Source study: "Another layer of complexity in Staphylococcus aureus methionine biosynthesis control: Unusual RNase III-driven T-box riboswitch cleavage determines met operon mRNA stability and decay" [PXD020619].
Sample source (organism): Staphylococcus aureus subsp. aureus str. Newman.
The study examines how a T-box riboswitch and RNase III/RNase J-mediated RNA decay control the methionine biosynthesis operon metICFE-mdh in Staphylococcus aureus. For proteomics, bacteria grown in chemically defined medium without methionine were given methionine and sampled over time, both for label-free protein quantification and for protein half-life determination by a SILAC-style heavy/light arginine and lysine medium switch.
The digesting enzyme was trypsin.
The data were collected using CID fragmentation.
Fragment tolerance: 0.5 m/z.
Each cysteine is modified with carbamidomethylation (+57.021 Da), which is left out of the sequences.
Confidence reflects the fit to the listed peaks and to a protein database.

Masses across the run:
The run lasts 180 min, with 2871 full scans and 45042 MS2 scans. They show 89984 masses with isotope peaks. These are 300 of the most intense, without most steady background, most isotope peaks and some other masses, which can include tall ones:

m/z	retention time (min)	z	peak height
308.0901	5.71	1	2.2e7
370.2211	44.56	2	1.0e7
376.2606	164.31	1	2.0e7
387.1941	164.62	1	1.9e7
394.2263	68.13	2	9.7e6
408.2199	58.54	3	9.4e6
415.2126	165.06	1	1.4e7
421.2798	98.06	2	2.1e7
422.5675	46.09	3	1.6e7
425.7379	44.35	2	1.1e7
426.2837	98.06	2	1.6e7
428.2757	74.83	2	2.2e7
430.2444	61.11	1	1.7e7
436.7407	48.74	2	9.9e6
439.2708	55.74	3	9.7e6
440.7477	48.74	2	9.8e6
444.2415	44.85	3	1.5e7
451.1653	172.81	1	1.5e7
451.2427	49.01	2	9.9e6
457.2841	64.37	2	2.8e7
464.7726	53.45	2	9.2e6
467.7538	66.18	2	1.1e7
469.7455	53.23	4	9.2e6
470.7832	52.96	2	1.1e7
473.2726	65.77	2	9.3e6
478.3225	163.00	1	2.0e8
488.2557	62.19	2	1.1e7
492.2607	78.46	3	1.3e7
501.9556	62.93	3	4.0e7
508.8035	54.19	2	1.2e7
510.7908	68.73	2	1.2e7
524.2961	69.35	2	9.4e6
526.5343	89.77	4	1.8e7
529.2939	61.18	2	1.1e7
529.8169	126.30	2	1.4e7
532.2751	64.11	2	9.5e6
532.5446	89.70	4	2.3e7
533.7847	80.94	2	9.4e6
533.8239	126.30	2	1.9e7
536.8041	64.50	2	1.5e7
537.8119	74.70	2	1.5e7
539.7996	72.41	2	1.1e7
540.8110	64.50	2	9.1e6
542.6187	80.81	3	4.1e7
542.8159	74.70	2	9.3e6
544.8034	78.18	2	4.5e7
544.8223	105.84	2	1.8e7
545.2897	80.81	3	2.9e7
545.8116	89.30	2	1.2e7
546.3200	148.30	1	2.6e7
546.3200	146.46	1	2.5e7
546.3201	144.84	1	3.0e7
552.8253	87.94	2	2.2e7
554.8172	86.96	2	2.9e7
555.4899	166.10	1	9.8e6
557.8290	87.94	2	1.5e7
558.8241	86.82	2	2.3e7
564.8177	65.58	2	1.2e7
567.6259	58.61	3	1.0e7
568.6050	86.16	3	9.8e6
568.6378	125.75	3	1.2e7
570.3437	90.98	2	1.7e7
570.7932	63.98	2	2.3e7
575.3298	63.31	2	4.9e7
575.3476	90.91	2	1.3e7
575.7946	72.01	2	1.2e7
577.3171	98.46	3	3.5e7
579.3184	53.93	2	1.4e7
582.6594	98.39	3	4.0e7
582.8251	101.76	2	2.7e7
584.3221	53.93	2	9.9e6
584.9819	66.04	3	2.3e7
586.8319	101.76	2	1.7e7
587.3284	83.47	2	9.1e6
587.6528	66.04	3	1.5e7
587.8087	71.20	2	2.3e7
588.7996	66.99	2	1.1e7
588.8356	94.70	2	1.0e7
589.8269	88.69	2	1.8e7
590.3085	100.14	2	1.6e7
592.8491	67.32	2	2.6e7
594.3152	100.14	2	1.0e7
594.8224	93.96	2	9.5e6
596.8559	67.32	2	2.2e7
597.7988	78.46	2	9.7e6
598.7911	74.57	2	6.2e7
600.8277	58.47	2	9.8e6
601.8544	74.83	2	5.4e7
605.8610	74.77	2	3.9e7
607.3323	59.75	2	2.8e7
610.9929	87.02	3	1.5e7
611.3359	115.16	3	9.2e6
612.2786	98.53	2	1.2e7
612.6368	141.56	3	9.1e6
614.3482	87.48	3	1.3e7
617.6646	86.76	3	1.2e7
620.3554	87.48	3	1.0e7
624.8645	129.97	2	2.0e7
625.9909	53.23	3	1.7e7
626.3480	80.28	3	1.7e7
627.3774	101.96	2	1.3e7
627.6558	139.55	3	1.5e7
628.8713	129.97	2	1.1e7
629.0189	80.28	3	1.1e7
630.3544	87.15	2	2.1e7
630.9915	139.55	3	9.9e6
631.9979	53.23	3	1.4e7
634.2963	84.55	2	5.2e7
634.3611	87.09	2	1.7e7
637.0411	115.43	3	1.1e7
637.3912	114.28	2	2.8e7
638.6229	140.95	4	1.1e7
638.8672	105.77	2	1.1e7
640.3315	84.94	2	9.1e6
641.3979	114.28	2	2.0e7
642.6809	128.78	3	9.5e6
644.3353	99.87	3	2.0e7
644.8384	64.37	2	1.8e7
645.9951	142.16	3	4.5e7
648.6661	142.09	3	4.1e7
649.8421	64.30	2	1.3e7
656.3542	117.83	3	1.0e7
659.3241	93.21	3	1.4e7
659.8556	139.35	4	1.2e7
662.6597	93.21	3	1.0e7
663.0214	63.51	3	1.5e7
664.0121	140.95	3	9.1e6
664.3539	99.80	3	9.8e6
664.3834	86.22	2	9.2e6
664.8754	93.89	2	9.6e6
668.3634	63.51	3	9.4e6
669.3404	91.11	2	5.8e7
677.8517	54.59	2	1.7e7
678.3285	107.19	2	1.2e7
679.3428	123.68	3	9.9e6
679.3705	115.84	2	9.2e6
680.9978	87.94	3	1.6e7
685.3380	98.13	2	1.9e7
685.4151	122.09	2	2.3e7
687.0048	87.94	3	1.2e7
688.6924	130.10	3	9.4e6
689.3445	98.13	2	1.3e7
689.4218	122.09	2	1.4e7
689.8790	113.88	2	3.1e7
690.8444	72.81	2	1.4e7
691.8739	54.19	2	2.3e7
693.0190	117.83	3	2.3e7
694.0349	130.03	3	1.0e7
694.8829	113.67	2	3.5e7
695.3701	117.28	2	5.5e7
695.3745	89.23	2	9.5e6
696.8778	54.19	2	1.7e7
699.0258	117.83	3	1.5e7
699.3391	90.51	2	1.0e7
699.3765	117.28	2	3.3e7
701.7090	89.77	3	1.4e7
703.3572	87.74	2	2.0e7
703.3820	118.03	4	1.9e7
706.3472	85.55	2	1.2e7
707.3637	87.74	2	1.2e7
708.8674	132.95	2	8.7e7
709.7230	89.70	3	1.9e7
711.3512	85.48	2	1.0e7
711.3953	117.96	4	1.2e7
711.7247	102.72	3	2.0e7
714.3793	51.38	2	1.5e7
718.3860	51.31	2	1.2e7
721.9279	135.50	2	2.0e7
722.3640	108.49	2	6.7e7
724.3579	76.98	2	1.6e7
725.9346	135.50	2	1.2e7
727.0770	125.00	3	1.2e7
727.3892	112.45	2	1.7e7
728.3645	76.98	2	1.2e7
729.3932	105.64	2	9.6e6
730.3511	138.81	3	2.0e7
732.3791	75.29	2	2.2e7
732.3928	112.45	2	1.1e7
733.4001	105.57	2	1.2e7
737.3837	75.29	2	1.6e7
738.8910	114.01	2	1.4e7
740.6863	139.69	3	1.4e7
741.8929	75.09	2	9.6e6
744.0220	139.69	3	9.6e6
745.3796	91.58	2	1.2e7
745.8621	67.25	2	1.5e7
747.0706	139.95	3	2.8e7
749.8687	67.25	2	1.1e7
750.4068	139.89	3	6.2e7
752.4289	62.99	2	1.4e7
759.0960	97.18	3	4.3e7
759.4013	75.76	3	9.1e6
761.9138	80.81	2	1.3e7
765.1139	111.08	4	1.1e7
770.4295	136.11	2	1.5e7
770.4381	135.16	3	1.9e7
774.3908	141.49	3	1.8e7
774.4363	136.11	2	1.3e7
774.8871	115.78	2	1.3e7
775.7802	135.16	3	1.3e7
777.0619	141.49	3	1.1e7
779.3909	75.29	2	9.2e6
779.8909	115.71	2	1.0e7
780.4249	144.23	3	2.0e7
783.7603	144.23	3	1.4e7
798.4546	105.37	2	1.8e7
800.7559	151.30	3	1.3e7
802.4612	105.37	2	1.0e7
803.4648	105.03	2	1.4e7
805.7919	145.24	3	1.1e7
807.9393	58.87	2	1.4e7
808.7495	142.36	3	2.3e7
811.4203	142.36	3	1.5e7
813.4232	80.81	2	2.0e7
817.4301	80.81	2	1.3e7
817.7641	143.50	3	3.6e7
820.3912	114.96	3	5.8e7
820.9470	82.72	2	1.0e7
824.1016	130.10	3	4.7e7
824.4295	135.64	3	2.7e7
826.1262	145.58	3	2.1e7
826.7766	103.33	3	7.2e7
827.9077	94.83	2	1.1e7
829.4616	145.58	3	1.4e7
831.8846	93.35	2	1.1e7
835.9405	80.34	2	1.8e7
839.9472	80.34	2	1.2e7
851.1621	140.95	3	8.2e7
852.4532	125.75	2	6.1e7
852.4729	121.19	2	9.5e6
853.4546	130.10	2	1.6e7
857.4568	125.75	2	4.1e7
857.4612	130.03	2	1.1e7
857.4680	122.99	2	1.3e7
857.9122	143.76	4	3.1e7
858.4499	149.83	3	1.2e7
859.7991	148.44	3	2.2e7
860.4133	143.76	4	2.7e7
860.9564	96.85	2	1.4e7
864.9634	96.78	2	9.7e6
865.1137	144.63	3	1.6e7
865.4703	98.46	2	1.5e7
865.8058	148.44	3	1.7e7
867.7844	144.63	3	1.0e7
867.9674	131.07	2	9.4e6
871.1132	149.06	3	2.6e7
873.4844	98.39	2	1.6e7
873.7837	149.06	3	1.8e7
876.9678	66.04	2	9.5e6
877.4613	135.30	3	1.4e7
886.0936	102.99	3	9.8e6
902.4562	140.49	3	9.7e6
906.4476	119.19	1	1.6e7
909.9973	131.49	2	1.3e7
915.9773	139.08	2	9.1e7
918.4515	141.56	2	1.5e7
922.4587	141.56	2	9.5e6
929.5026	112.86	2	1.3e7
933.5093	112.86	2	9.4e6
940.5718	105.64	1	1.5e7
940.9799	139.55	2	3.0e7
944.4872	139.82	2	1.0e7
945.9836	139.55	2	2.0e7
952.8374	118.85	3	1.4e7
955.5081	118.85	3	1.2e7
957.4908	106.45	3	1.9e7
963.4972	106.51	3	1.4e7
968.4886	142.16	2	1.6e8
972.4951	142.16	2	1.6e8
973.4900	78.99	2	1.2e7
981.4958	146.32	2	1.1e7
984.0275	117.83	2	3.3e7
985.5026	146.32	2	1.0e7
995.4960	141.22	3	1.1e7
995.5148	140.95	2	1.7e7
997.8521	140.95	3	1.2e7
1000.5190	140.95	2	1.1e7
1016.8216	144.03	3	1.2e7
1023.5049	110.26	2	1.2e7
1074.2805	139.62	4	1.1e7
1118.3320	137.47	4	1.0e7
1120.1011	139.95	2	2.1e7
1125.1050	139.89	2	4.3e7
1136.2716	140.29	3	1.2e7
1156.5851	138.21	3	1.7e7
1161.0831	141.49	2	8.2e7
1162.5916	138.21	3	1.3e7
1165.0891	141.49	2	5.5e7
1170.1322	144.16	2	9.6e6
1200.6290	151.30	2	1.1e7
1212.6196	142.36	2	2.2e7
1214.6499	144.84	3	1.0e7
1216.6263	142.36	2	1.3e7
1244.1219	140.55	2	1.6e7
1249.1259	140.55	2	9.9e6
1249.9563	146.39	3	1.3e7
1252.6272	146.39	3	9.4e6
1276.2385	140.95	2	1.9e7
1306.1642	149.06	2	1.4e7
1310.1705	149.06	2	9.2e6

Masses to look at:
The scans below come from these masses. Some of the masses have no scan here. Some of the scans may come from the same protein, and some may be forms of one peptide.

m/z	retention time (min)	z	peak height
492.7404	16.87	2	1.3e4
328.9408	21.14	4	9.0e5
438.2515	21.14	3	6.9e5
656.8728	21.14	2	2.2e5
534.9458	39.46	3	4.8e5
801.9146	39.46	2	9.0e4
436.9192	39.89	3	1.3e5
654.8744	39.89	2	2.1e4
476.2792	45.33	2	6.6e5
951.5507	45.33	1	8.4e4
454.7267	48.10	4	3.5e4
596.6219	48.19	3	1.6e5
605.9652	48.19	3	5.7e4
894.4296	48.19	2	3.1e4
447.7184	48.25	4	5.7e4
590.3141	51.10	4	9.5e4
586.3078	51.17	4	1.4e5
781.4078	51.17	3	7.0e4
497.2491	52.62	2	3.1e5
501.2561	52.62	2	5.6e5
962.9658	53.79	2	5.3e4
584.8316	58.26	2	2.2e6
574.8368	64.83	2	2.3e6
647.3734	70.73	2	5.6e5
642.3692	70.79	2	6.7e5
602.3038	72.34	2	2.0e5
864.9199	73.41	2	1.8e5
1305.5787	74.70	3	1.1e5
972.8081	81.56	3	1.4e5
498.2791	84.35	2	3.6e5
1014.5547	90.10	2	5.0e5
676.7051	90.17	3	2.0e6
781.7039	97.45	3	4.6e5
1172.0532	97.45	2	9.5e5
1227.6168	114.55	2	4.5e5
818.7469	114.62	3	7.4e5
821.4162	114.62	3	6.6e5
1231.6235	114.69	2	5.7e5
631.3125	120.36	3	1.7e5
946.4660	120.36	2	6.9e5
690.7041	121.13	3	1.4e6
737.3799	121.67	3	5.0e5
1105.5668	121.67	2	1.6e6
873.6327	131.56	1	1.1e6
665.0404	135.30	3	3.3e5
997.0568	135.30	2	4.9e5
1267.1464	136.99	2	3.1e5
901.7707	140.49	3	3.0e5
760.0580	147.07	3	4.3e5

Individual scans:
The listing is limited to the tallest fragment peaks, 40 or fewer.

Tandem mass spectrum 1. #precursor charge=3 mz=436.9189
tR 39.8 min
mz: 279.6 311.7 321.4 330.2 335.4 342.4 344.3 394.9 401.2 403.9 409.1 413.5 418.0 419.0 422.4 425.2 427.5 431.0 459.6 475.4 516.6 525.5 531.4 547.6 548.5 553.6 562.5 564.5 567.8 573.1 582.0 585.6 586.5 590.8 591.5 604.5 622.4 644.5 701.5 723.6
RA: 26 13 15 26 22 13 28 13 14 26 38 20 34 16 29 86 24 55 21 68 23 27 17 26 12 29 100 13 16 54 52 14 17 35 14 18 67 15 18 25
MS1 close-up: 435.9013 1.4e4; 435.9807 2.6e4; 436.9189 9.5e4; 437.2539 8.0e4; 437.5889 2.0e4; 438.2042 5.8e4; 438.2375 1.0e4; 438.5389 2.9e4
Assigned peaks: 475.4 y(4), 622.4 y(5), 311.7 y(5)++, 723.6 y(6), 562.5 y(9)++, 342.4 b(3), 586.5 b(5), 344.3 b(6)++, 418.0 b(7)++, 525.5 b(9)++, 582.0 b(10)++, 573.1 b(10)-H2O++, 431.0 prec-H2O+++
Best candidate: GKRPFTFTNLK - very strong
Source protein: Urease accessory protein UreG (ureG, A6QJD3)

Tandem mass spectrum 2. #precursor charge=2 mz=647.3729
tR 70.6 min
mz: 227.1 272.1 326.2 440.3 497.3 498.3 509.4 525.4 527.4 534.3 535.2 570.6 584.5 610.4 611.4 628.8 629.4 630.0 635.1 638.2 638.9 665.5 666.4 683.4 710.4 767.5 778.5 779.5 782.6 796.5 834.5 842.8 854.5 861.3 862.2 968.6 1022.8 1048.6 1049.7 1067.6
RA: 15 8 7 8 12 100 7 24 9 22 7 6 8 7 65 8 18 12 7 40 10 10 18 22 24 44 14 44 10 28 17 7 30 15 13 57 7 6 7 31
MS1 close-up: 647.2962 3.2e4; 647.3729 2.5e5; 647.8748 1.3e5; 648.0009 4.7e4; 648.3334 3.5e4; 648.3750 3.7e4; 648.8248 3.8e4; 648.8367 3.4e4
Assigned peaks: 272.1 y(2), 498.3 y(4), 611.4 y(5), 710.4 y(6), 767.5 y(7), 854.5 y(8), 968.6 y(9), 1067.6 y(10), 534.3 y(10)++, 227.1 b(2), 326.2 b(3), 440.3 b(4), 527.4 b(5), 584.5 b(6), 683.4 b(7), 796.5 b(8), 1022.8 b(10), 1049.7 y(10)-H2O, 525.4 y(10)-H2O++, 509.4 b(5)-H2O, 665.5 b(7)-H2O, 666.4 b(7)-NH3, 778.5 b(8)-H2O, 779.5 b(8)-NH3, 638.2 prec-H2O++
Best candidate: ILVNSGVLPESR[Label:13C(6)15N(4)] - very strong
Source protein: Urease accessory protein UreG (ureG, A6QJD3)

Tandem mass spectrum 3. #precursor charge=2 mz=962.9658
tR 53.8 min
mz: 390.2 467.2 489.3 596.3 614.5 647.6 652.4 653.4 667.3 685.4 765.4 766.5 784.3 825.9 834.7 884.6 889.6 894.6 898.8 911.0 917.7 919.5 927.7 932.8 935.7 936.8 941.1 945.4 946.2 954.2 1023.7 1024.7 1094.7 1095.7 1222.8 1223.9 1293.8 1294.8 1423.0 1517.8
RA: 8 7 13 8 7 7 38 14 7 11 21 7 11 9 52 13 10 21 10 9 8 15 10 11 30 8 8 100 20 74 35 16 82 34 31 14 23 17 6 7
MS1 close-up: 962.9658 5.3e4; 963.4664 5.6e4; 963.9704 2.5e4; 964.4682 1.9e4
Assigned peaks: 390.2 y(3), 489.3 y(4), 652.4 y(5), 765.4 y(6), 894.6 y(7), 1023.7 y(8), 1094.7 y(9), 1222.8 y(10), 1293.8 y(11), 647.6 y(11)++, 1423.0 y(12), 784.3 y(14)++, 834.7 y(15)++, 898.8 y(16)++, 889.6 y(16)-H2O++, 614.5 b(6)-H2O, 685.4 b(7)-H2O, 884.6 b(9)-H2O, 1517.8 b(14)-H2O, 954.2 prec-H2O++, 653.4 y(5) isotope, 766.5 y(6) isotope, 1024.7 y(8) isotope, 1095.7 y(9) isotope, 1223.9 y(10) isotope, 1294.8 y(11) isotope
Best candidate: EQTGSEAKAEEIYVNTR - very strong
Source protein: L-lactate dehydrogenase 2 (ldh2, A6QK89)

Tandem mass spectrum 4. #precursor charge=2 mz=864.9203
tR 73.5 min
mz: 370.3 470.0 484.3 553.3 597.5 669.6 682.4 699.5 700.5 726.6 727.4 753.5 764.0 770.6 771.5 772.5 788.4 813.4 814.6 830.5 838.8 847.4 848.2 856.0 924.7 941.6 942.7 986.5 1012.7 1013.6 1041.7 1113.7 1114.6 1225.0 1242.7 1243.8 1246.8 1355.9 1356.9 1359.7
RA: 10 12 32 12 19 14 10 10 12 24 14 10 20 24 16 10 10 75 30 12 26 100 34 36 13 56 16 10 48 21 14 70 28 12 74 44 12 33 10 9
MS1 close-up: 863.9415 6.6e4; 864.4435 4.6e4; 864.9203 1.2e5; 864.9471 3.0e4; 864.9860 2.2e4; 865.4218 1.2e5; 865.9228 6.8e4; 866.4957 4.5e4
Assigned peaks: 370.3 y(3), 484.3 y(4), 597.5 y(5), 726.6 y(6), 813.4 y(7), 941.6 y(8), 1012.7 y(9), 1113.7 y(10), 1242.7 y(11), 1355.9 y(12), 788.4 b(8), 1359.7 b(13), 669.6 y(12)-H2O++, 699.5 b(7)-H2O, 700.5 b(7)-NH3, 770.6 b(8)-H2O, 986.5 b(10)-NH3, 856.0 prec-H2O++, 727.4 y(6) isotope, 814.6 y(7) isotope, 942.7 y(8) isotope, 1013.6 y(9) isotope, 1243.8 y(11) isotope, 1356.9 y(12) isotope
Best candidate: ANGMIETAQSEINSQK[Label:13C(6)15N(2)] - very strong
Source protein: ATP synthase subunit b (atpF, A6QIV1)

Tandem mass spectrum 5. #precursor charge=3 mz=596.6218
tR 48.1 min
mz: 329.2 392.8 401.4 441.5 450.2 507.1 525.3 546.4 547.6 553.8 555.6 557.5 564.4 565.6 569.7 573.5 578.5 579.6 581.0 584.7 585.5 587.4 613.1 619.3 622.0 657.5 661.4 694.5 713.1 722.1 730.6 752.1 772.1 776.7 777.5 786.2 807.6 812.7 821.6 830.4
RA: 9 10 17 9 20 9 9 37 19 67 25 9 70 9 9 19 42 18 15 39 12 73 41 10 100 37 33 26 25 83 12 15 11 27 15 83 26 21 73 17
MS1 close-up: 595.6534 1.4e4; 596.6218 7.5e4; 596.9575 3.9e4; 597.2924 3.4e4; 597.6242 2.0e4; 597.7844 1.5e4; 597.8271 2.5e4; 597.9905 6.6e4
Assigned peaks: 546.4 y(5), 661.4 y(6), 581.0 y(10)++, 694.5 y(12)++, 752.1 y(13)++, 830.4 y(14)++, 553.8 y(14)+++, 401.4 b(3), 392.8 b(6)++, 450.2 b(7)++, 507.1 b(8)++, 564.4 b(9)++, 622.0 b(10)++, 657.5 b(11)++, 722.1 b(12)++, 786.2 b(13)++, 821.6 b(14)++, 329.2 y(3)-NH3, 441.5 b(7)-H2O++, 555.6 b(9)-H2O++, 613.1 b(10)-H2O++, 713.1 b(12)-H2O++, 812.7 b(14)-H2O++
Best candidate: ERDINRDIDDAEQAK - very strong
Source protein: ATP synthase subunit b (atpF, A6QIV1)

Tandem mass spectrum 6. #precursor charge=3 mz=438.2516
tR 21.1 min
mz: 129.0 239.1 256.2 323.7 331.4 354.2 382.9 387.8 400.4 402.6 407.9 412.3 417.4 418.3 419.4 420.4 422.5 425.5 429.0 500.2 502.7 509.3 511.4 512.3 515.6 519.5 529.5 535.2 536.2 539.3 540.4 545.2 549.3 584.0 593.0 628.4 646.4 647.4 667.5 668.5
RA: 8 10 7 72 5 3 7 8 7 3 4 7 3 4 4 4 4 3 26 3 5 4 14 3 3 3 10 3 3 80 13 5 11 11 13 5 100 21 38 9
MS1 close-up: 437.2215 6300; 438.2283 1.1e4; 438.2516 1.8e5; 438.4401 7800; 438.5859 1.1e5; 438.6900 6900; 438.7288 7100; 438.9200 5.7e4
Assigned peaks: 549.3 y(4), 646.4 y(5), 323.7 y(5)++, 387.8 y(6)++, 529.5 y(9)++, 256.2 b(2), 539.3 b(5), 667.5 b(6), 382.9 b(7)++, 519.5 b(9)++, 584.0 b(10)++, 418.3 y(3)-H2O, 628.4 y(5)-H2O, 239.1 b(2)-NH3, 412.3 a(4), 540.4 b(5) isotope, 647.4 y(5) isotope, 668.5 b(6) isotope
Best candidate: VRPSVKPICEK - very strong
Source protein: Large ribosomal subunit protein bL36 (rpmJ, A6QJ69)

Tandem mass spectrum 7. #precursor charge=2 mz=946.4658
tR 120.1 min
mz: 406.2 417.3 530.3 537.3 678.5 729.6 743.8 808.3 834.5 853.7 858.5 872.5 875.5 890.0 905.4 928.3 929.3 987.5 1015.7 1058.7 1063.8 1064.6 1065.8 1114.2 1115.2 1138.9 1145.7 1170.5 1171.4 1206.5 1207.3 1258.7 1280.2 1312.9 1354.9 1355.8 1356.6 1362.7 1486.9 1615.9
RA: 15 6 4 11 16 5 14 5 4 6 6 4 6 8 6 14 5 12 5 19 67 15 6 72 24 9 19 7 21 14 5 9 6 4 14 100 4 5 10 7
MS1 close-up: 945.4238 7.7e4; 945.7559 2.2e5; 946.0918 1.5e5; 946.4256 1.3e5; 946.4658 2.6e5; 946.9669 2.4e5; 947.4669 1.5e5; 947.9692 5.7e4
Assigned peaks: 417.3 y(3), 530.3 y(4), 858.5 y(7), 987.5 y(8), 1058.7 y(9), 1145.7 y(10), 1258.7 y(11), 1355.8 y(12), 678.5 y(12)++, 1486.9 y(13), 743.8 y(13)++, 1615.9 y(14), 890.0 y(15)++, 406.2 b(3), 537.3 b(4), 834.5 b(7), 905.4 b(8), 1362.7 b(12), 1356.6 y(12) isotope
Best candidate: IYEMPLSAEEQALFDK[Label:13C(6)15N(2)] - very strong
Source protein: L-lactate dehydrogenase 2 (ldh2, A6QK89)

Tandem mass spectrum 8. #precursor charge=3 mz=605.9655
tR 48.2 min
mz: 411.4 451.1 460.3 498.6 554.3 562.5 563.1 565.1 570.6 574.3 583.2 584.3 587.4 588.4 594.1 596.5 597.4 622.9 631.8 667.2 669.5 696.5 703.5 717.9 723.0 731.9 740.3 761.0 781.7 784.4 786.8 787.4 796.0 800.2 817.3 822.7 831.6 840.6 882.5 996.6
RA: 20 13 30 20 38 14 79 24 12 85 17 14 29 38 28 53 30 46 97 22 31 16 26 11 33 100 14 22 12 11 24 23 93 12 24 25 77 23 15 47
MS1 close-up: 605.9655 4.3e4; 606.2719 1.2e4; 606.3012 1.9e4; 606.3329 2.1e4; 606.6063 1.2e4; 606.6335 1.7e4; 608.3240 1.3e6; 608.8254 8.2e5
Assigned peaks: 554.3 y(5), 669.5 y(6), 784.4 y(7), 703.5 y(12)++, 761.0 y(13)++, 563.1 y(14)+++, 411.4 b(3), 460.3 b(7)++, 574.3 b(9)++, 631.8 b(10)++, 667.2 b(11)++, 731.9 b(12)++, 796.0 b(13)++, 831.6 b(14)++, 723.0 b(12)-H2O++
Best candidate: ER[Label:13C(6)15N(4)]DINR[Label:13C(6)15N(4)]DIDDAEQAK[Label:13C(6)15N(2)] - very strong
Source protein: ATP synthase subunit b (atpF, A6QIV1)

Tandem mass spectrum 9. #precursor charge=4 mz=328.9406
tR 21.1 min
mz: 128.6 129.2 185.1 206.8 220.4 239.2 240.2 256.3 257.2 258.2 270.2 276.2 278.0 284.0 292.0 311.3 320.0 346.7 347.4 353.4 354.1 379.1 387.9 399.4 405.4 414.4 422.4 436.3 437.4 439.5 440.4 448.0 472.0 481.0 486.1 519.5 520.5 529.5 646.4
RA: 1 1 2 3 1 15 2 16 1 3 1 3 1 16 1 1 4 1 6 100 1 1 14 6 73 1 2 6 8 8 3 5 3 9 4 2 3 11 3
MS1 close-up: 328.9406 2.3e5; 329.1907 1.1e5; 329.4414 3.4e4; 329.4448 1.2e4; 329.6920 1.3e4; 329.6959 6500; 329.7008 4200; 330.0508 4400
Same neutral mass as scan 6, in a different charge state and at about the same time. Shared peaks include that scan's b(2), b(9)++, y(5), y(6)++ and y(9)++.
Assigned peaks: 276.2 y(2), 436.3 y(3), 646.4 y(5), 387.9 y(6)++, 437.4 y(7)++, 481.0 y(8)++, 529.5 y(9)++, 405.4 y(10)+++, 256.3 b(2), 353.4 b(3), 440.4 b(4), 439.5 b(8)++, 519.5 b(9)++, 258.2 y(2)-H2O, 472.0 y(8)-H2O++, 520.5 y(9)-H2O++, 239.2 b(2)-NH3
Best candidate: VRPSVKPICEK - very strong
Source protein: Large ribosomal subunit protein bL36 (rpmJ, A6QJ69)

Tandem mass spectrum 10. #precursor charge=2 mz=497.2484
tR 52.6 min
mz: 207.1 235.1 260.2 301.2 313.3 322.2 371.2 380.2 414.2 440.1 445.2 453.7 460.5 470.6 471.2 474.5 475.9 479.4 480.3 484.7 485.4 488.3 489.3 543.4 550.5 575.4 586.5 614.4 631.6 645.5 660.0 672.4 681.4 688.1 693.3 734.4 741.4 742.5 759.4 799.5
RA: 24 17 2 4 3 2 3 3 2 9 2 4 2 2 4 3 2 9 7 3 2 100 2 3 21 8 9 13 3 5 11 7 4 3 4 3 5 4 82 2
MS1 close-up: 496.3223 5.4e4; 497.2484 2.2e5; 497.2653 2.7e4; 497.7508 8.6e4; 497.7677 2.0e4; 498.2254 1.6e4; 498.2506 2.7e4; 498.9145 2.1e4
Assigned peaks: 301.2 y(3), 414.2 y(4), 543.4 y(5), 672.4 y(6), 759.4 y(7), 380.2 y(7)++, 235.1 b(2), 322.2 b(3), 693.3 b(6), 741.4 y(7)-H2O, 207.1 a(2), 488.3 prec-H2O++
Best candidate: SFSEELGPK - very strong
Source protein: Oxidoreductase, short chain dehydrogenase/reductase family protein (NWMN_2229, A0A0H3KEP6)

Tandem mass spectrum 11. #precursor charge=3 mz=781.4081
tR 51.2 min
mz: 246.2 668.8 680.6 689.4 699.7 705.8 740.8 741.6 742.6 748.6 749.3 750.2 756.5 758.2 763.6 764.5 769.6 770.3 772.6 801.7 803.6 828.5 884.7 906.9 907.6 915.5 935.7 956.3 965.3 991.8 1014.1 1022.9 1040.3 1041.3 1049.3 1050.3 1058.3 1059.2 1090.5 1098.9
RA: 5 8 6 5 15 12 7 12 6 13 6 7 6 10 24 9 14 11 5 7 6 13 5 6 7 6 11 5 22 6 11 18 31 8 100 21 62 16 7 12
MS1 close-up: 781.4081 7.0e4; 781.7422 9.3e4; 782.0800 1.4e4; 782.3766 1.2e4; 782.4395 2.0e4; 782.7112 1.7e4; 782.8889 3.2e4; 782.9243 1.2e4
Assigned peaks: 246.2 y(2), 741.6 y(7), 828.5 y(8), 915.5 y(17)++, 1022.9 y(19)++, 1058.3 y(20)++, 705.8 y(20)+++, 748.6 y(21)+++, 756.5 b(7), 689.4 b(13)++, 758.2 b(14)++, 801.7 b(15)++, 991.8 b(19)++, 1049.3 b(20)++, 1098.9 b(21)++, 884.7 b(17)-H2O++, 1040.3 b(20)-H2O++, 699.7 b(20)+++ or y(20)-H2O+++, 965.3 y(18)++ or y(9), 742.6 y(7) isotope
Best candidate: VKADVQDLNHGTVHSPSPVDVK - very strong
Source protein: L-lactate dehydrogenase 2 (ldh2, A6QK89)

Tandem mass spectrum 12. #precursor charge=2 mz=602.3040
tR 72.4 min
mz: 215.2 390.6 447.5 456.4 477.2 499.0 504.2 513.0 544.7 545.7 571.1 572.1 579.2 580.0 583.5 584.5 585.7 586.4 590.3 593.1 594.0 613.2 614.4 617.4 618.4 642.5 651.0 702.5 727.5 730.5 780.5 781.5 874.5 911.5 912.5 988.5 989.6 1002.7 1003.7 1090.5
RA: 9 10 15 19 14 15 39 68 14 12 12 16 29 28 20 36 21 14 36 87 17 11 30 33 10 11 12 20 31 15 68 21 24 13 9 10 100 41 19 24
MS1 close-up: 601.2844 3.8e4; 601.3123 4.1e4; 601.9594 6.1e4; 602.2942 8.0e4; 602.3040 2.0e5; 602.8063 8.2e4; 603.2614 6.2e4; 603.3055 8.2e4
Assigned peaks: 614.4 y(5), 727.5 y(6), 874.5 y(7), 989.6 y(8), 1090.5 y(9), 215.2 b(2), 477.2 b(4), 590.3 b(5), 593.1 prec-H2O++
Best candidate: ITDFLNEESK[Label:13C(6)15N(2)] - very strong
Source protein: Histidine--tRNA ligase (hisS, A6QHH3)

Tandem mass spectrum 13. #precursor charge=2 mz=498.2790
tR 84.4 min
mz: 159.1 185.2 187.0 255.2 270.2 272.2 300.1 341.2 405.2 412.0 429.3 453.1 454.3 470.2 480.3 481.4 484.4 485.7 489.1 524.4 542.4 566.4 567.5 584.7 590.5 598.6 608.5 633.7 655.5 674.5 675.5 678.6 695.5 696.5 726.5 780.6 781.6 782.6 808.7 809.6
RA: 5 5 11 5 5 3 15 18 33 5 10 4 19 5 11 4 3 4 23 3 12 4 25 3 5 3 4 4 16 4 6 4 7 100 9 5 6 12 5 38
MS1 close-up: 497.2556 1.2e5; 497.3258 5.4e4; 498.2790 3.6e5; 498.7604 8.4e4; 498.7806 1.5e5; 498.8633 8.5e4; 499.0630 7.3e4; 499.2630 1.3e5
Assigned peaks: 270.2 y(2), 341.2 y(3), 454.3 y(4), 567.5 y(5), 696.5 y(6), 809.6 y(7), 405.2 y(7)++, 187.0 b(2), 300.1 b(3), 429.3 b(4), 542.4 b(5), 655.5 b(6), 726.5 b(7), 524.4 b(5)-H2O, 159.1 a(2), 272.2 a(3), 489.1 prec-H2O++
Best candidate: DAIELIADK[Label:13C(6)15N(2)] - very strong
Source protein: Uncharacterized protein (NWMN_1746, A0A0H3KHB9)

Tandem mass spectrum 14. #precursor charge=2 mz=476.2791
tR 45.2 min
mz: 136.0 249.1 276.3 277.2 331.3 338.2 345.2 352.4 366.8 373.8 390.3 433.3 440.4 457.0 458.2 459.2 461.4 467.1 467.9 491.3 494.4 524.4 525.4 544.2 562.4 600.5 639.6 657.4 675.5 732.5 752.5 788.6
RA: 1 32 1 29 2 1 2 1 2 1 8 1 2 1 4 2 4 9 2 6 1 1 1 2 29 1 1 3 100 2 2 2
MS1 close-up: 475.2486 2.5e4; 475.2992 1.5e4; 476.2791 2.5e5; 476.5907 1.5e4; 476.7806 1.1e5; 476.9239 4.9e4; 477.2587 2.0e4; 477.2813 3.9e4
Assigned peaks: 491.3 y(5), 675.5 y(7), 788.6 y(8), 277.2 b(2), 461.4 b(4), 657.4 y(7)-H2O, 249.1 a(2), 390.3 y(4) or b(3), 562.4 y(6) or b(5), 467.1 prec-H2O++
Best candidate: YLIATTAAK - very strong
Source protein: DNA-directed RNA polymerase subunit omega (rpoZ, P66725)

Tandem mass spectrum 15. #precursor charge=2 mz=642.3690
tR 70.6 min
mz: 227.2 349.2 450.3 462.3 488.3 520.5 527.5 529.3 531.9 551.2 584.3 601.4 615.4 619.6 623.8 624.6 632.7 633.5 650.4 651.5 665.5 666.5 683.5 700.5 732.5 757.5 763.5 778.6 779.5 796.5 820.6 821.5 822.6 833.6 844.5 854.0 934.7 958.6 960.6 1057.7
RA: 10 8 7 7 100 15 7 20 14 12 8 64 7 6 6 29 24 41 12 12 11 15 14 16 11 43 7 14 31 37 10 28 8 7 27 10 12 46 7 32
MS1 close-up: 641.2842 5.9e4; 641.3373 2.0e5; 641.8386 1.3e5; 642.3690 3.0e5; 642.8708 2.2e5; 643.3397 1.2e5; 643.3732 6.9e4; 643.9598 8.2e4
Relative to scan 2, this peptide measures about 10.01 Da lighter. Shared peaks include that scan's b(2), b(5), b(7) and b(8). Moved by the same mass: scan 2's y(4) to 488.3, y(5) to 601.4, y(6) to 700.5, y(7) to 757.5, y(8) to 844.5.
Assigned peaks: 488.3 y(4), 601.4 y(5), 700.5 y(6), 757.5 y(7), 844.5 y(8), 958.6 y(9), 1057.7 y(10), 529.3 y(10)++, 227.2 b(2), 527.5 b(5), 683.5 b(7), 796.5 b(8), 520.5 y(10)-H2O++, 665.5 b(7)-H2O, 666.5 b(7)-NH3, 778.6 b(8)-H2O, 779.5 b(8)-NH3, 633.5 prec-H2O++
Best candidate: ILVNSGVLPESR - very strong
Source protein: Urease accessory protein UreG (ureG, A6QJD3)

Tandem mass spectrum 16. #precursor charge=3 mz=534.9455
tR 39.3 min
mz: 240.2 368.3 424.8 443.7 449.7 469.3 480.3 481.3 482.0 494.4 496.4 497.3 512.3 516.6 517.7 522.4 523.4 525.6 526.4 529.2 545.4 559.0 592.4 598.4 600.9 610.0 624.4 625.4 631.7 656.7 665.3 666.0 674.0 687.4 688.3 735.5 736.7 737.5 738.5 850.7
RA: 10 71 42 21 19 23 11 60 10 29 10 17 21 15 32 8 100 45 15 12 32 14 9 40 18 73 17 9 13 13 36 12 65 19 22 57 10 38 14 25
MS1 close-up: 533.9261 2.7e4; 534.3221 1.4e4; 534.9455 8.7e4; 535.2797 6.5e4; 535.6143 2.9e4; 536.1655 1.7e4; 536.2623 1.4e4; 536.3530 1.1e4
Assigned peaks: 469.3 y(4), 598.4 y(5), 735.5 y(6), 368.3 y(6)++, 424.8 y(7)++, 481.3 y(8)++, 545.4 y(9)++, 610.0 y(10)++, 674.0 y(11)++, 496.4 b(4)-H2O, 497.3 b(4)-NH3, 624.4 b(5)-H2O, 494.4 b(8)-H2O++, 559.0 b(9)-H2O++, 240.2 b(2)-NH3 or y(6)-H2O+++, 529.2 prec-H2O+++, 736.7 y(6) isotope
Best candidate: QQQEQIIHEANVR[Label:13C(6)15N(4)] - very strong
Source protein: ATP synthase subunit b (atpF, A6QIV1)

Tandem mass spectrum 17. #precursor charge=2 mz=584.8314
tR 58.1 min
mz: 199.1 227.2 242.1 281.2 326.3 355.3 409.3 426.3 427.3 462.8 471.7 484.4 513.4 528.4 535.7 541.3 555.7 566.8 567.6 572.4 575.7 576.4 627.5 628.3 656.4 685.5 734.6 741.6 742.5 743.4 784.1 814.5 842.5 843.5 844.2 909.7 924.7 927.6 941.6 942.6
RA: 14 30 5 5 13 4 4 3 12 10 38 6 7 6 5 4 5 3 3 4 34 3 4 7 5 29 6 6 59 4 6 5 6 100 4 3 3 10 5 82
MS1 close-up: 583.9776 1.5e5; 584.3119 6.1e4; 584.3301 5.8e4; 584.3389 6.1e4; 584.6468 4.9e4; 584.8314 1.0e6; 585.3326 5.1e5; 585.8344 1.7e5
Assigned peaks: 242.1 y(2), 355.3 y(3), 426.3 y(4), 628.3 y(6), 685.5 y(7), 742.5 y(8), 843.5 y(9), 942.6 y(10), 471.7 y(10)++, 528.4 y(11)++, 227.2 b(2), 326.3 b(3), 427.3 b(4), 484.4 b(5), 541.3 b(6), 656.4 b(7), 814.5 b(9), 927.6 b(10), 462.8 y(10)-H2O++, 909.7 b(10)-H2O, 199.1 a(2), 575.7 prec-H2O++
Best candidate: ILVTGGDSAIGR[Label:13C(6)15N(4)] - very strong
Source protein: Oxidoreductase, short chain dehydrogenase/reductase family protein (NWMN_2229, A0A0H3KEP6)

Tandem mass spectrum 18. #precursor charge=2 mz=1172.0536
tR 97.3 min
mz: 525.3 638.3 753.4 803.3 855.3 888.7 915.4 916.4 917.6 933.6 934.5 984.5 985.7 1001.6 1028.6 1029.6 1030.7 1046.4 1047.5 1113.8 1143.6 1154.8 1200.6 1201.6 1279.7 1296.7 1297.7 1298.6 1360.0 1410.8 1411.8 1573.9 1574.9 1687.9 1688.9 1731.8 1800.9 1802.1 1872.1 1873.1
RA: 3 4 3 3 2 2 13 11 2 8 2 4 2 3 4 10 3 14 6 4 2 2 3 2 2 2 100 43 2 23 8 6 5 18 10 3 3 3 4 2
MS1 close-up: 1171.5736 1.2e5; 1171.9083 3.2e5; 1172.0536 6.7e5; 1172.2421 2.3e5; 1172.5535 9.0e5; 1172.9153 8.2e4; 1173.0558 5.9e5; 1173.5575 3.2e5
Assigned peaks: 855.3 y(7), 984.5 y(8), 1113.8 y(9), 1200.6 y(10), 1297.7 y(11), 1410.8 y(12), 1573.9 y(13), 1687.9 y(14), 1800.9 y(15), 1872.1 y(16), 933.6 b(9), 1046.4 b(10), 1143.6 b(11), 1360.0 b(13), 1731.8 b(16), 1279.7 y(11)-H2O, 525.3 b(6)-H2O, 638.3 b(7)-H2O, 753.4 b(8)-NH3, 915.4 b(9)-H2O, 1028.6 b(10)-H2O, 1029.6 b(10)-NH3, 934.5 b(9) isotope, 1030.7 b(10)-NH3 isotope, 1047.5 b(10) isotope, 1201.6 y(10) isotope, 1298.6 y(11) isotope, 1411.8 y(12) isotope, 1574.9 y(13) isotope, 1688.9 y(14) isotope, 1802.1 y(15) isotope, 1873.1 y(16) isotope
Best candidate: EGADVAINYLPSEEQDAQEVR[Label:13C(6)15N(4)] - very strong
Source protein: Oxidoreductase, short chain dehydrogenase/reductase family protein (NWMN_2229, A0A0H3KEP6)

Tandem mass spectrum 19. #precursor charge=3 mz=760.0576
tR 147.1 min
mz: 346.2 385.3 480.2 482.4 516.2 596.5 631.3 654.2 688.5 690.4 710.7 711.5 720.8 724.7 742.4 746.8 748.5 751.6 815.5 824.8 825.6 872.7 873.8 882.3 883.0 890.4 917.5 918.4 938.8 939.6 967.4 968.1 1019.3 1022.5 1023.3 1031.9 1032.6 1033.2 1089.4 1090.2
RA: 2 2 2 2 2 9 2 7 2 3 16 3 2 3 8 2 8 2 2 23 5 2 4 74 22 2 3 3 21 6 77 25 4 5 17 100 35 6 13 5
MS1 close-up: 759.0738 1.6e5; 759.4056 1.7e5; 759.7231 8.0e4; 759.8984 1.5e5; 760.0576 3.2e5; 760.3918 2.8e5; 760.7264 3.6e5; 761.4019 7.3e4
Assigned peaks: 482.4 y(4), 596.5 y(9)++, 710.7 y(11)++, 824.8 y(13)++, 882.3 y(14)++, 938.8 y(15)++, 967.4 y(16)++, 1031.9 y(17)++, 1089.4 y(18)++, 346.2 b(3), 516.2 b(5), 631.3 b(6), 385.3 b(4)-H2O, 742.4 b(7)-H2O
Best candidate: TDEGLDEVIDWIER[Label:13C(6)15N(4)]DTLLK[Label:13C(6)15N(2)] - very strong
Source protein: Urease accessory protein UreG (ureG, A6QJD3)

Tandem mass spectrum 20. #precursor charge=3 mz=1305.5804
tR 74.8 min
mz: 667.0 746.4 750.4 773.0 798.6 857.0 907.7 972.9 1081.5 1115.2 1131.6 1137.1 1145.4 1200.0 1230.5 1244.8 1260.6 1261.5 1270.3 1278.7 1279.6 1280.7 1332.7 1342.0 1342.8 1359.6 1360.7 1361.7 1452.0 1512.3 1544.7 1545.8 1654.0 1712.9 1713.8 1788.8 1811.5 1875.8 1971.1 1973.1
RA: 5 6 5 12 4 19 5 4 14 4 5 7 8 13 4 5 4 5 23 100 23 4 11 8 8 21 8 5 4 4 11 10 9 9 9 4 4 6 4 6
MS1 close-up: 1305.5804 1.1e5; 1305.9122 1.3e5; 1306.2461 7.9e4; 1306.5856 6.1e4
Assigned peaks: 798.6 y(6), 1332.7 y(11), 667.0 y(11)++, 1544.7 y(13), 773.0 y(13)++, 1712.9 y(15), 857.0 y(15)++, 907.7 y(16)++, 972.9 y(17)++, 1230.5 y(22)++, 1278.7 y(23)++, 1200.0 y(31)+++, 746.4 b(6), 1131.6 b(9), 1260.6 b(10), 1359.6 b(11), 1971.1 b(17), 1512.3 y(27)-H2O++, 1360.7 b(11) isotope, 1545.8 y(13) isotope, 1713.8 y(15) isotope
Best candidate: TTDYEK[Label:13C(6)15N(2)]QEQEVPGLQSEMTPAPDCGETSYQGHQR[Label:13C(6)15N(4)] - strong
Source protein: Oxidoreductase, short chain dehydrogenase/reductase family protein (NWMN_2229, A0A0H3KEP6)

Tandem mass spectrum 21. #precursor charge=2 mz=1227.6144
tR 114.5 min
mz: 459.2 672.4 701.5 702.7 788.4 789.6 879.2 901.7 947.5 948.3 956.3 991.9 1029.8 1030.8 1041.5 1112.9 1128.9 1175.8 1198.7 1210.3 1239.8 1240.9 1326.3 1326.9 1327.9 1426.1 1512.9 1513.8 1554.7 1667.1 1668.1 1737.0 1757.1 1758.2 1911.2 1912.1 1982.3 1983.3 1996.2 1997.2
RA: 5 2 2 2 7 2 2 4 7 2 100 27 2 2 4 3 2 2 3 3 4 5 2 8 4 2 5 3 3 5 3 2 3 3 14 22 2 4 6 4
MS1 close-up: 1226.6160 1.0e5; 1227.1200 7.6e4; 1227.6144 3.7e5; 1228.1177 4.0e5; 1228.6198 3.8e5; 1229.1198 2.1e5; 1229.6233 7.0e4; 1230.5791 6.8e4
Assigned peaks: 459.2 y(4), 701.5 y(7), 788.4 y(8), 901.7 y(9), 1029.8 y(10), 1239.8 y(12), 1326.9 y(13), 1512.9 y(14), 1757.1 y(16), 1911.2 y(18), 956.3 y(18)++, 1982.3 y(19), 991.9 y(19)++, 1041.5 y(20)++, 1128.9 b(10), 1667.1 b(15), 1996.2 b(19), 1198.7 b(11)-NH3, 1737.0 b(16)-NH3, 789.6 y(8) isotope, 1327.9 y(13) isotope, 1513.8 y(14) isotope, 1668.1 b(15) isotope, 1758.2 y(16) isotope, 1997.2 b(19) isotope
Best candidate: VNCVAPGPFWSPLQISGGQPQSK - very strong
Source protein: Oxidoreductase, short chain dehydrogenase/reductase family protein (NWMN_2229, A0A0H3KEP6)

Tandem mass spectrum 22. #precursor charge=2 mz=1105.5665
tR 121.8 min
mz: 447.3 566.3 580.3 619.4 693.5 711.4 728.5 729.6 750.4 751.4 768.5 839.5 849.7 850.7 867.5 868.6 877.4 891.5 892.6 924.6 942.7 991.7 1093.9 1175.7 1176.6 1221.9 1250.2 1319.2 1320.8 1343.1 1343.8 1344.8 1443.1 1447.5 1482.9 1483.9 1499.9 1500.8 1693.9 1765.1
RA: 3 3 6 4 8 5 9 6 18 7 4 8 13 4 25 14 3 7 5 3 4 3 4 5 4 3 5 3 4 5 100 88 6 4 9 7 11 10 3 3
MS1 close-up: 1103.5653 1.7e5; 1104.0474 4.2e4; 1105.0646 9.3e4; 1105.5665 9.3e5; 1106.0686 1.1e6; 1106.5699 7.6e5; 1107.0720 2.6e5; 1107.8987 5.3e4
Assigned peaks: 447.3 y(3), 728.5 y(6), 891.5 y(7), 1175.7 y(10), 1343.8 y(12), 1499.9 y(14), 711.4 b(6), 768.5 b(7), 867.5 b(8), 580.3 b(5)-H2O, 693.5 b(6)-H2O, 750.4 b(7)-H2O, 849.7 b(8)-H2O, 839.5 a(8), 1482.9 b(14) or y(14)-NH3, 850.7 b(8)-H2O isotope, 868.6 b(8) isotope, 1176.6 y(10) isotope, 1344.8 y(12) isotope, 1500.8 y(14) isotope
Best candidate: SYFEALGVPAGQVYPIAYEK[Label:13C(6)15N(2)] - strong
Source protein: Uncharacterized protein (NWMN_1746, A0A0H3KHB9)

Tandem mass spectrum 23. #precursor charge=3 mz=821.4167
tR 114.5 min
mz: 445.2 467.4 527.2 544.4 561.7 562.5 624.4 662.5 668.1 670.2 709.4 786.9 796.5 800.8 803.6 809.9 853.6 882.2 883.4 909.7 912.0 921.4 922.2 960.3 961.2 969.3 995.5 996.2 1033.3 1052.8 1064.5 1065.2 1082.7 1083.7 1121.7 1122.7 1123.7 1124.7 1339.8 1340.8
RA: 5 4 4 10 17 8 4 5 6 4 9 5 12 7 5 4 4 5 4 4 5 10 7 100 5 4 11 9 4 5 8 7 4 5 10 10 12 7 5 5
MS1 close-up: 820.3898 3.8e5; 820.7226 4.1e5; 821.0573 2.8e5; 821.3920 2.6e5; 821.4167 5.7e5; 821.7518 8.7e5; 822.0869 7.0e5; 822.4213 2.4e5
Compared with scan 21, this peptide measures about 8.01 Da heavier. Shifted by that mass, divided by the ion's charge: scan 21's y(4) to 467.4, y(7) to 709.4, y(8) to 796.5, y(9) to 909.7, y(18)++ to 960.3.
Assigned peaks: 467.4 y(4), 709.4 y(7), 796.5 y(8), 909.7 y(9), 668.1 y(13)++, 960.3 y(18)++, 995.5 y(19)++, 544.4 b(5), 445.2 a(4)
Best candidate: VNCVAPGPFWSPLQISGGQPQSK[Label:13C(6)15N(2)] - strong
Source protein: Oxidoreductase, short chain dehydrogenase/reductase family protein (NWMN_2229, A0A0H3KEP6)

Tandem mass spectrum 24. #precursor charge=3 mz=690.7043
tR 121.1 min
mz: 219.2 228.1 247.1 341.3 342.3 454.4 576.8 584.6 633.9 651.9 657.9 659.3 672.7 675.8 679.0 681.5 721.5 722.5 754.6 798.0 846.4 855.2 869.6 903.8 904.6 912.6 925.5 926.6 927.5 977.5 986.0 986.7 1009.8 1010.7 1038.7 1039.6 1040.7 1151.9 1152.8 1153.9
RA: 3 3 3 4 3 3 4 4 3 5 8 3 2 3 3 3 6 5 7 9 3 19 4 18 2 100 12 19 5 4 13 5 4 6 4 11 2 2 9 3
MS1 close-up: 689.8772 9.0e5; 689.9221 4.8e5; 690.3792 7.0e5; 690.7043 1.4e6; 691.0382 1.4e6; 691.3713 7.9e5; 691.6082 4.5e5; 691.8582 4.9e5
Assigned peaks: 584.6 y(10)++, 754.6 y(13)++, 798.0 y(14)++, 855.2 y(15)++, 912.6 y(16)++, 986.0 y(17)++, 657.9 y(17)+++, 247.1 b(2), 681.5 y(12)-H2O++, 219.2 a(2)
Best candidate: VFDNSQLVAEYAADIIR[Label:13C(6)15N(4)]K[Label:13C(6)15N(2)] - strong
Source protein: Uncharacterized protein (NWMN_1746, A0A0H3KHB9)

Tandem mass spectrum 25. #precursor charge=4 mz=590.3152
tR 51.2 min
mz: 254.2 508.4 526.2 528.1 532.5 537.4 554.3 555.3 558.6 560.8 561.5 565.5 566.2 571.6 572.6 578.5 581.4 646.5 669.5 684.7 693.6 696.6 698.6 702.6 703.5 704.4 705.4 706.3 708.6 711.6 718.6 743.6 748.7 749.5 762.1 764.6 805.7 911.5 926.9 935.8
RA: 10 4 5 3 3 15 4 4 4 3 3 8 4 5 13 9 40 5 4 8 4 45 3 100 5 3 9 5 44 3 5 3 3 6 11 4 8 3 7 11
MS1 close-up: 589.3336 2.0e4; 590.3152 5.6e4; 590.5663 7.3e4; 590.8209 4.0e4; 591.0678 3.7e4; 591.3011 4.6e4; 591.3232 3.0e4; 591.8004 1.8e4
Assigned peaks: 254.2 y(2), 565.5 y(5), 749.5 y(7), 708.6 y(20)+++, 764.6 b(7), 693.6 b(13)++, 762.1 b(14)++, 805.7 b(15)++, 702.6 b(20)+++, 578.5 y(11)-H2O++
Best candidate: VK[Label:13C(6)15N(2)]ADVQDLNHGTVHSPSPVDVK[Label:13C(6)15N(2)] - weak
Source protein: L-lactate dehydrogenase 2 (ldh2, A6QK89), if the peptide is right

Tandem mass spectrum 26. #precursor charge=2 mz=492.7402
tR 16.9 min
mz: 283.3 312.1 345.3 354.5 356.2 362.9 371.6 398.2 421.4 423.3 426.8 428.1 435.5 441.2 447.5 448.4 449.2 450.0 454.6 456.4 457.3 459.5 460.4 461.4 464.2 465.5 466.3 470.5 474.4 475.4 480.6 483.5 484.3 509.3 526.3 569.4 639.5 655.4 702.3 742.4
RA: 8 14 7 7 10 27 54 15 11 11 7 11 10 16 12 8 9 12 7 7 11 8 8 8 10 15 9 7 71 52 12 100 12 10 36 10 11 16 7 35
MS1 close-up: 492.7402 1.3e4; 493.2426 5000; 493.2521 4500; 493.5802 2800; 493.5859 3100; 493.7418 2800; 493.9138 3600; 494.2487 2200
Assigned peaks: 283.3 y(2), 398.2 y(3), 526.3 y(4), 655.4 y(5), 742.4 y(6), 371.6 y(6)++, 459.5 b(4), 702.3 b(6), 509.3 y(4)-NH3, 312.1 b(3)-H2O, 441.2 b(4)-H2O, 569.4 b(5)-H2O, 483.5 prec-H2O++
Best candidate: EISEQDQK[Label:13C(6)15N(2)] - very strong
Source protein: ATP synthase subunit b (atpF, A6QIV1)

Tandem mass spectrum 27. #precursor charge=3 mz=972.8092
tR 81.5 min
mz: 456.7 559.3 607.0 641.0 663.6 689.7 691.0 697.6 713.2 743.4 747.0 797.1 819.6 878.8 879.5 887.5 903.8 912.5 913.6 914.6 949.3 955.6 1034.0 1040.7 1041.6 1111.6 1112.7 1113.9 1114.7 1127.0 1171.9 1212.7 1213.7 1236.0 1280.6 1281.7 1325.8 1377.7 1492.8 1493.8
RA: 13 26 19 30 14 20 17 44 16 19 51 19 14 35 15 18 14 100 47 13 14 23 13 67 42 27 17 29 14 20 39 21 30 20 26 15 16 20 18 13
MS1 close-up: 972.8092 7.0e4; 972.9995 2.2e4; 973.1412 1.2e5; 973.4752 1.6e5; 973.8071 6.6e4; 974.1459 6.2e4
Assigned peaks: 559.3 y(5), 912.5 y(8), 1040.7 y(10), 1111.6 y(11), 1212.7 y(12), 607.0 y(12)++, 1325.8 y(13), 663.6 y(13)++, 713.2 y(14)++, 1034.0 y(20)++, 689.7 y(20)+++, 1113.9 y(21)++, 1236.0 y(23)++, 878.8 y(24)+++, 1280.6 b(11), 641.0 b(11)++, 697.6 b(12)++, 1492.8 b(13), 747.0 b(13)++, 903.8 b(16)++ or y(18)-NH3++, 913.6 y(8) isotope, 1041.6 y(10) isotope, 1112.7 y(11) isotope, 1281.7 b(11) isotope, 1493.8 b(13) isotope
Best candidate: [Delta:H(2)C(2)]-AGEYEDCKDADLVVITAGAPQKPGETR - very weak
Source protein: L-lactate dehydrogenase 2 (ldh2, A6QK89), if the peptide is right

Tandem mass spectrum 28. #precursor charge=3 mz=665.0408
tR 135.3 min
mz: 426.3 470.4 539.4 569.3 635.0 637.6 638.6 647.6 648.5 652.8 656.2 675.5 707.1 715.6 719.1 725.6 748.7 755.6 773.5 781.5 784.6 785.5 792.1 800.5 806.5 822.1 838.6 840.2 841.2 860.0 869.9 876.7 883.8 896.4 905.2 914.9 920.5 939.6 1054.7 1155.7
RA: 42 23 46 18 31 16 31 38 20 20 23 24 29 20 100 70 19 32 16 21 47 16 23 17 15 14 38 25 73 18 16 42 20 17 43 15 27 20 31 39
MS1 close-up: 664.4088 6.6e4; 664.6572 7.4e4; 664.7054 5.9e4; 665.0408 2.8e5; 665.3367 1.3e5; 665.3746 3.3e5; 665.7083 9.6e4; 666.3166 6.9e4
Assigned peaks: 426.3 y(4), 539.4 y(5), 638.6 y(6), 725.6 y(7), 838.6 y(8), 1054.7 y(10), 755.6 y(14)++, 869.9 y(16)++, 905.2 y(17)++, 939.6 b(9), 470.4 b(9)++, 1155.7 b(11), 635.0 b(12)++, 784.6 b(15)++, 841.2 b(16)++, 876.7 b(17)++, 920.5 b(18)++, 719.1 b(14)-H2O++
Best candidate: AIADINNQVSELSVLIASK[Label:13C(6)15N(2)] - very strong
Source protein: ATP synthase subunit b (atpF, A6QIV1)

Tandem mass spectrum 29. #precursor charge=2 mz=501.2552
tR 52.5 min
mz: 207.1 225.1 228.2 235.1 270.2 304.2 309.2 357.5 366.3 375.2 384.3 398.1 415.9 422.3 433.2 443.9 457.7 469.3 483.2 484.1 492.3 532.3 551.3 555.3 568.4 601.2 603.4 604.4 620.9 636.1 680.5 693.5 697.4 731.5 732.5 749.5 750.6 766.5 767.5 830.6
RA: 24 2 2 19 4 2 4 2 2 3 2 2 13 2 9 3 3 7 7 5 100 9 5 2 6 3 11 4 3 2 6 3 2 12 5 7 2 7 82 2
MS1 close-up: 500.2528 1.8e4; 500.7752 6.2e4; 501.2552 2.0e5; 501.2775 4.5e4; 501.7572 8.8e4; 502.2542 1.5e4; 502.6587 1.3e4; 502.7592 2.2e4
Compared with scan 10, this peptide measures about 8.01 Da heavier. Recurring here: that scan's b(2) and b(6). Shifted by that mass: scan 10's y(3) to 309.2, y(4) to 422.3, y(5) to 551.3, y(6) to 680.5, y(7) to 767.5.
Assigned peaks: 309.2 y(3), 422.3 y(4), 551.3 y(5), 680.5 y(6), 767.5 y(7), 235.1 b(2), 693.5 b(6), 749.5 y(7)-H2O, 304.2 b(3)-H2O, 433.2 b(4)-H2O, 207.1 a(2), 492.3 prec-H2O++, 750.6 y(7)-H2O isotope
Best candidate: SFSEELGPK[Label:13C(6)15N(2)] - very strong
Source protein: Oxidoreductase, short chain dehydrogenase/reductase family protein (NWMN_2229, A0A0H3KEP6)

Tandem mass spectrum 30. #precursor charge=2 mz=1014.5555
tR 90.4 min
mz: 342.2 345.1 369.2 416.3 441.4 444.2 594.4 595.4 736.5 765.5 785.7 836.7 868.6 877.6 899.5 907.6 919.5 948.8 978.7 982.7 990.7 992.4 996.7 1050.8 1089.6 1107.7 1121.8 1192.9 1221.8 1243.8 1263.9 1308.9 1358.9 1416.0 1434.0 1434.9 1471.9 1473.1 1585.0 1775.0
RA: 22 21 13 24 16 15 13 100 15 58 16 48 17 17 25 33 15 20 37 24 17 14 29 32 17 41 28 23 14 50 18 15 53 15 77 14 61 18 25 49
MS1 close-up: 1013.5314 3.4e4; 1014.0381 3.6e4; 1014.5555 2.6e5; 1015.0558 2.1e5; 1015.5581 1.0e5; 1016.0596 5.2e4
Assigned peaks: 369.2 y(3), 595.4 y(5), 765.5 y(7), 836.7 y(8), 907.6 y(9), 978.7 y(10), 1107.7 y(11), 1243.8 y(12), 1358.9 y(13), 1471.9 y(14), 736.5 y(14)++, 1585.0 y(15), 899.5 y(17)++, 345.1 b(3), 444.2 b(4), 785.7 b(7), 1050.8 b(9), 1121.8 b(10), 1192.9 b(11), 1263.9 b(12), 1434.0 b(14), 1775.0 b(17), 1089.6 y(11)-H2O, 1416.0 b(14)-H2O, 416.3 a(4), 1434.9 b(14) isotope, 1473.1 y(14) isotope
Best candidate: MVNVILDK[Label:13C(6)15N(2)]EAAAGLPEDVK[Label:13C(6)15N(2)] - very strong
Source protein: Uncharacterized protein (NWMN_1746, A0A0H3KHB9)

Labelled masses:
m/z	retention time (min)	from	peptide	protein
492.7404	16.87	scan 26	EISEQDQK[Label:13C(6)15N(2)]	atpF
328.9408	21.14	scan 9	VRPSVKPICEK	rpmJ
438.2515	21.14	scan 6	VRPSVKPICEK	rpmJ
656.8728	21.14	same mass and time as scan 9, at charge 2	VRPSVKPICEK	rpmJ
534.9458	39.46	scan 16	QQQEQIIHEANVR[Label:13C(6)15N(4)]	atpF
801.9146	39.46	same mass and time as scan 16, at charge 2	QQQEQIIHEANVR[Label:13C(6)15N(4)]	atpF
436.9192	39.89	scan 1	GKRPFTFTNLK	ureG
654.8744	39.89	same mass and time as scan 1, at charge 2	GKRPFTFTNLK	ureG
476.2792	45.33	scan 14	YLIATTAAK	rpoZ
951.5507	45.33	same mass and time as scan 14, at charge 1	YLIATTAAK	rpoZ
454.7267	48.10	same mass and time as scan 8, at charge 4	ER[Label:13C(6)15N(4)]DINR[Label:13C(6)15N(4)]DIDDAEQAK[Label:13C(6)15N(2)]	atpF
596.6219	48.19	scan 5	ERDINRDIDDAEQAK	atpF
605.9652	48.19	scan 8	ER[Label:13C(6)15N(4)]DINR[Label:13C(6)15N(4)]DIDDAEQAK[Label:13C(6)15N(2)]	atpF
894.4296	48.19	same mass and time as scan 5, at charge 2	ERDINRDIDDAEQAK	atpF
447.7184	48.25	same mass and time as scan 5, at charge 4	ERDINRDIDDAEQAK	atpF
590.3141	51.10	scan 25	VK[Label:13C(6)15N(2)]ADVQDLNHGTVHSPSPVDVK[Label:13C(6)15N(2)] (uncertain)	ldh2, if the peptide is right
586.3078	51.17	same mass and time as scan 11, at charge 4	VKADVQDLNHGTVHSPSPVDVK	ldh2
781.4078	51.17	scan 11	VKADVQDLNHGTVHSPSPVDVK	ldh2
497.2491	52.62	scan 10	SFSEELGPK	Oxidoreductase, short chain dehydrogenase/reductase family protein (A0A0H3KEP6)
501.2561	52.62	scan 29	SFSEELGPK[Label:13C(6)15N(2)]	Oxidoreductase, short chain dehydrogenase/reductase family protein (A0A0H3KEP6)
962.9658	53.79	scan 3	EQTGSEAKAEEIYVNTR	ldh2
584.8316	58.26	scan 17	ILVTGGDSAIGR[Label:13C(6)15N(4)]	Oxidoreductase, short chain dehydrogenase/reductase family protein (A0A0H3KEP6)
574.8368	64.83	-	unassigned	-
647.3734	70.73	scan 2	ILVNSGVLPESR[Label:13C(6)15N(4)]	ureG
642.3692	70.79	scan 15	ILVNSGVLPESR	ureG
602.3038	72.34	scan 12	ITDFLNEESK[Label:13C(6)15N(2)]	hisS
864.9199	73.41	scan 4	ANGMIETAQSEINSQK[Label:13C(6)15N(2)]	atpF
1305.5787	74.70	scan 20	TTDYEK[Label:13C(6)15N(2)]QEQEVPGLQSEMTPAPDCGETSYQGHQR[Label:13C(6)15N(4)]	Oxidoreductase, short chain dehydrogenase/reductase family protein (A0A0H3KEP6)
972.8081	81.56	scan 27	[Delta:H(2)C(2)]-AGEYEDCKDADLVVITAGAPQKPGETR (only a guess)	ldh2, if the peptide is right
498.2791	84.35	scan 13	DAIELIADK[Label:13C(6)15N(2)]	Uncharacterized protein (A0A0H3KHB9)
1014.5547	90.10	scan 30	MVNVILDK[Label:13C(6)15N(2)]EAAAGLPEDVK[Label:13C(6)15N(2)]	Uncharacterized protein (A0A0H3KHB9)
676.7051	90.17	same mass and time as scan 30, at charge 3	MVNVILDK[Label:13C(6)15N(2)]EAAAGLPEDVK[Label:13C(6)15N(2)]	Uncharacterized protein (A0A0H3KHB9)
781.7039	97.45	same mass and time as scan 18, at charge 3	EGADVAINYLPSEEQDAQEVR[Label:13C(6)15N(4)]	Oxidoreductase, short chain dehydrogenase/reductase family protein (A0A0H3KEP6)
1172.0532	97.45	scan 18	EGADVAINYLPSEEQDAQEVR[Label:13C(6)15N(4)]	Oxidoreductase, short chain dehydrogenase/reductase family protein (A0A0H3KEP6)
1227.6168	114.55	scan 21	VNCVAPGPFWSPLQISGGQPQSK	Oxidoreductase, short chain dehydrogenase/reductase family protein (A0A0H3KEP6)
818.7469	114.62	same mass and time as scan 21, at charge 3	VNCVAPGPFWSPLQISGGQPQSK	Oxidoreductase, short chain dehydrogenase/reductase family protein (A0A0H3KEP6)
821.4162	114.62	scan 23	VNCVAPGPFWSPLQISGGQPQSK[Label:13C(6)15N(2)]	Oxidoreductase, short chain dehydrogenase/reductase family protein (A0A0H3KEP6)
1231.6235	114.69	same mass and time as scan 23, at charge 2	VNCVAPGPFWSPLQISGGQPQSK[Label:13C(6)15N(2)]	Oxidoreductase, short chain dehydrogenase/reductase family protein (A0A0H3KEP6)
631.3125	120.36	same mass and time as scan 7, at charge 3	IYEMPLSAEEQALFDK[Label:13C(6)15N(2)]	ldh2
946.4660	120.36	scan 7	IYEMPLSAEEQALFDK[Label:13C(6)15N(2)]	ldh2
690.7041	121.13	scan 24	VFDNSQLVAEYAADIIR[Label:13C(6)15N(4)]K[Label:13C(6)15N(2)]	Uncharacterized protein (A0A0H3KHB9)
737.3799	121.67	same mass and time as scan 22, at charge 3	SYFEALGVPAGQVYPIAYEK[Label:13C(6)15N(2)]	Uncharacterized protein (A0A0H3KHB9)
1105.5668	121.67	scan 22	SYFEALGVPAGQVYPIAYEK[Label:13C(6)15N(2)]	Uncharacterized protein (A0A0H3KHB9)
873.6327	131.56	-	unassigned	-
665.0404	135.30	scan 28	AIADINNQVSELSVLIASK[Label:13C(6)15N(2)]	atpF
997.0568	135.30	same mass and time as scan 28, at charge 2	AIADINNQVSELSVLIASK[Label:13C(6)15N(2)]	atpF
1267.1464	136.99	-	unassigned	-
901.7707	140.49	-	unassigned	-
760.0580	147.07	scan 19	TDEGLDEVIDWIER[Label:13C(6)15N(4)]DTLLK[Label:13C(6)15N(2)]	ureG

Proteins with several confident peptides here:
- Scans 1, 2, 15 and 19: 3 peptides of Urease accessory protein UreG (ureG, A6QJD3). These scans cover residues 49-60 and 172-201 of its 204 residues.
- Scans 3, 7 and 11: 3 peptides of L-lactate dehydrogenase 2 (ldh2, A6QK89). These scans cover residues 43-64, 202-218 and 286-301 of its 319 residues. Scans 25 and 27 may belong here too.
- Scans 4, 5, 8, 16, 26 and 28: 5 peptides of ATP synthase subunit b (atpF, A6QIV1). These scans cover residues 51-65, 99-127, 130-148 and 153-160 of its 173 residues.
- Scans 10, 17, 18, 20, 21, 23 and 29: 5 peptides of Oxidoreductase, short chain dehydrogenase/reductase family protein (NWMN_2229, A0A0H3KEP6). These scans cover residues 12-45, 51-62, 71-91, 211-219 and 223-245 of its 293 residues.
- Scans 13, 22, 24 and 30: 4 peptides of Uncharacterized protein (NWMN_1746, A0A0H3KHB9). These scans cover residues 7-24, 73-101 and 173-191 of its 199 residues.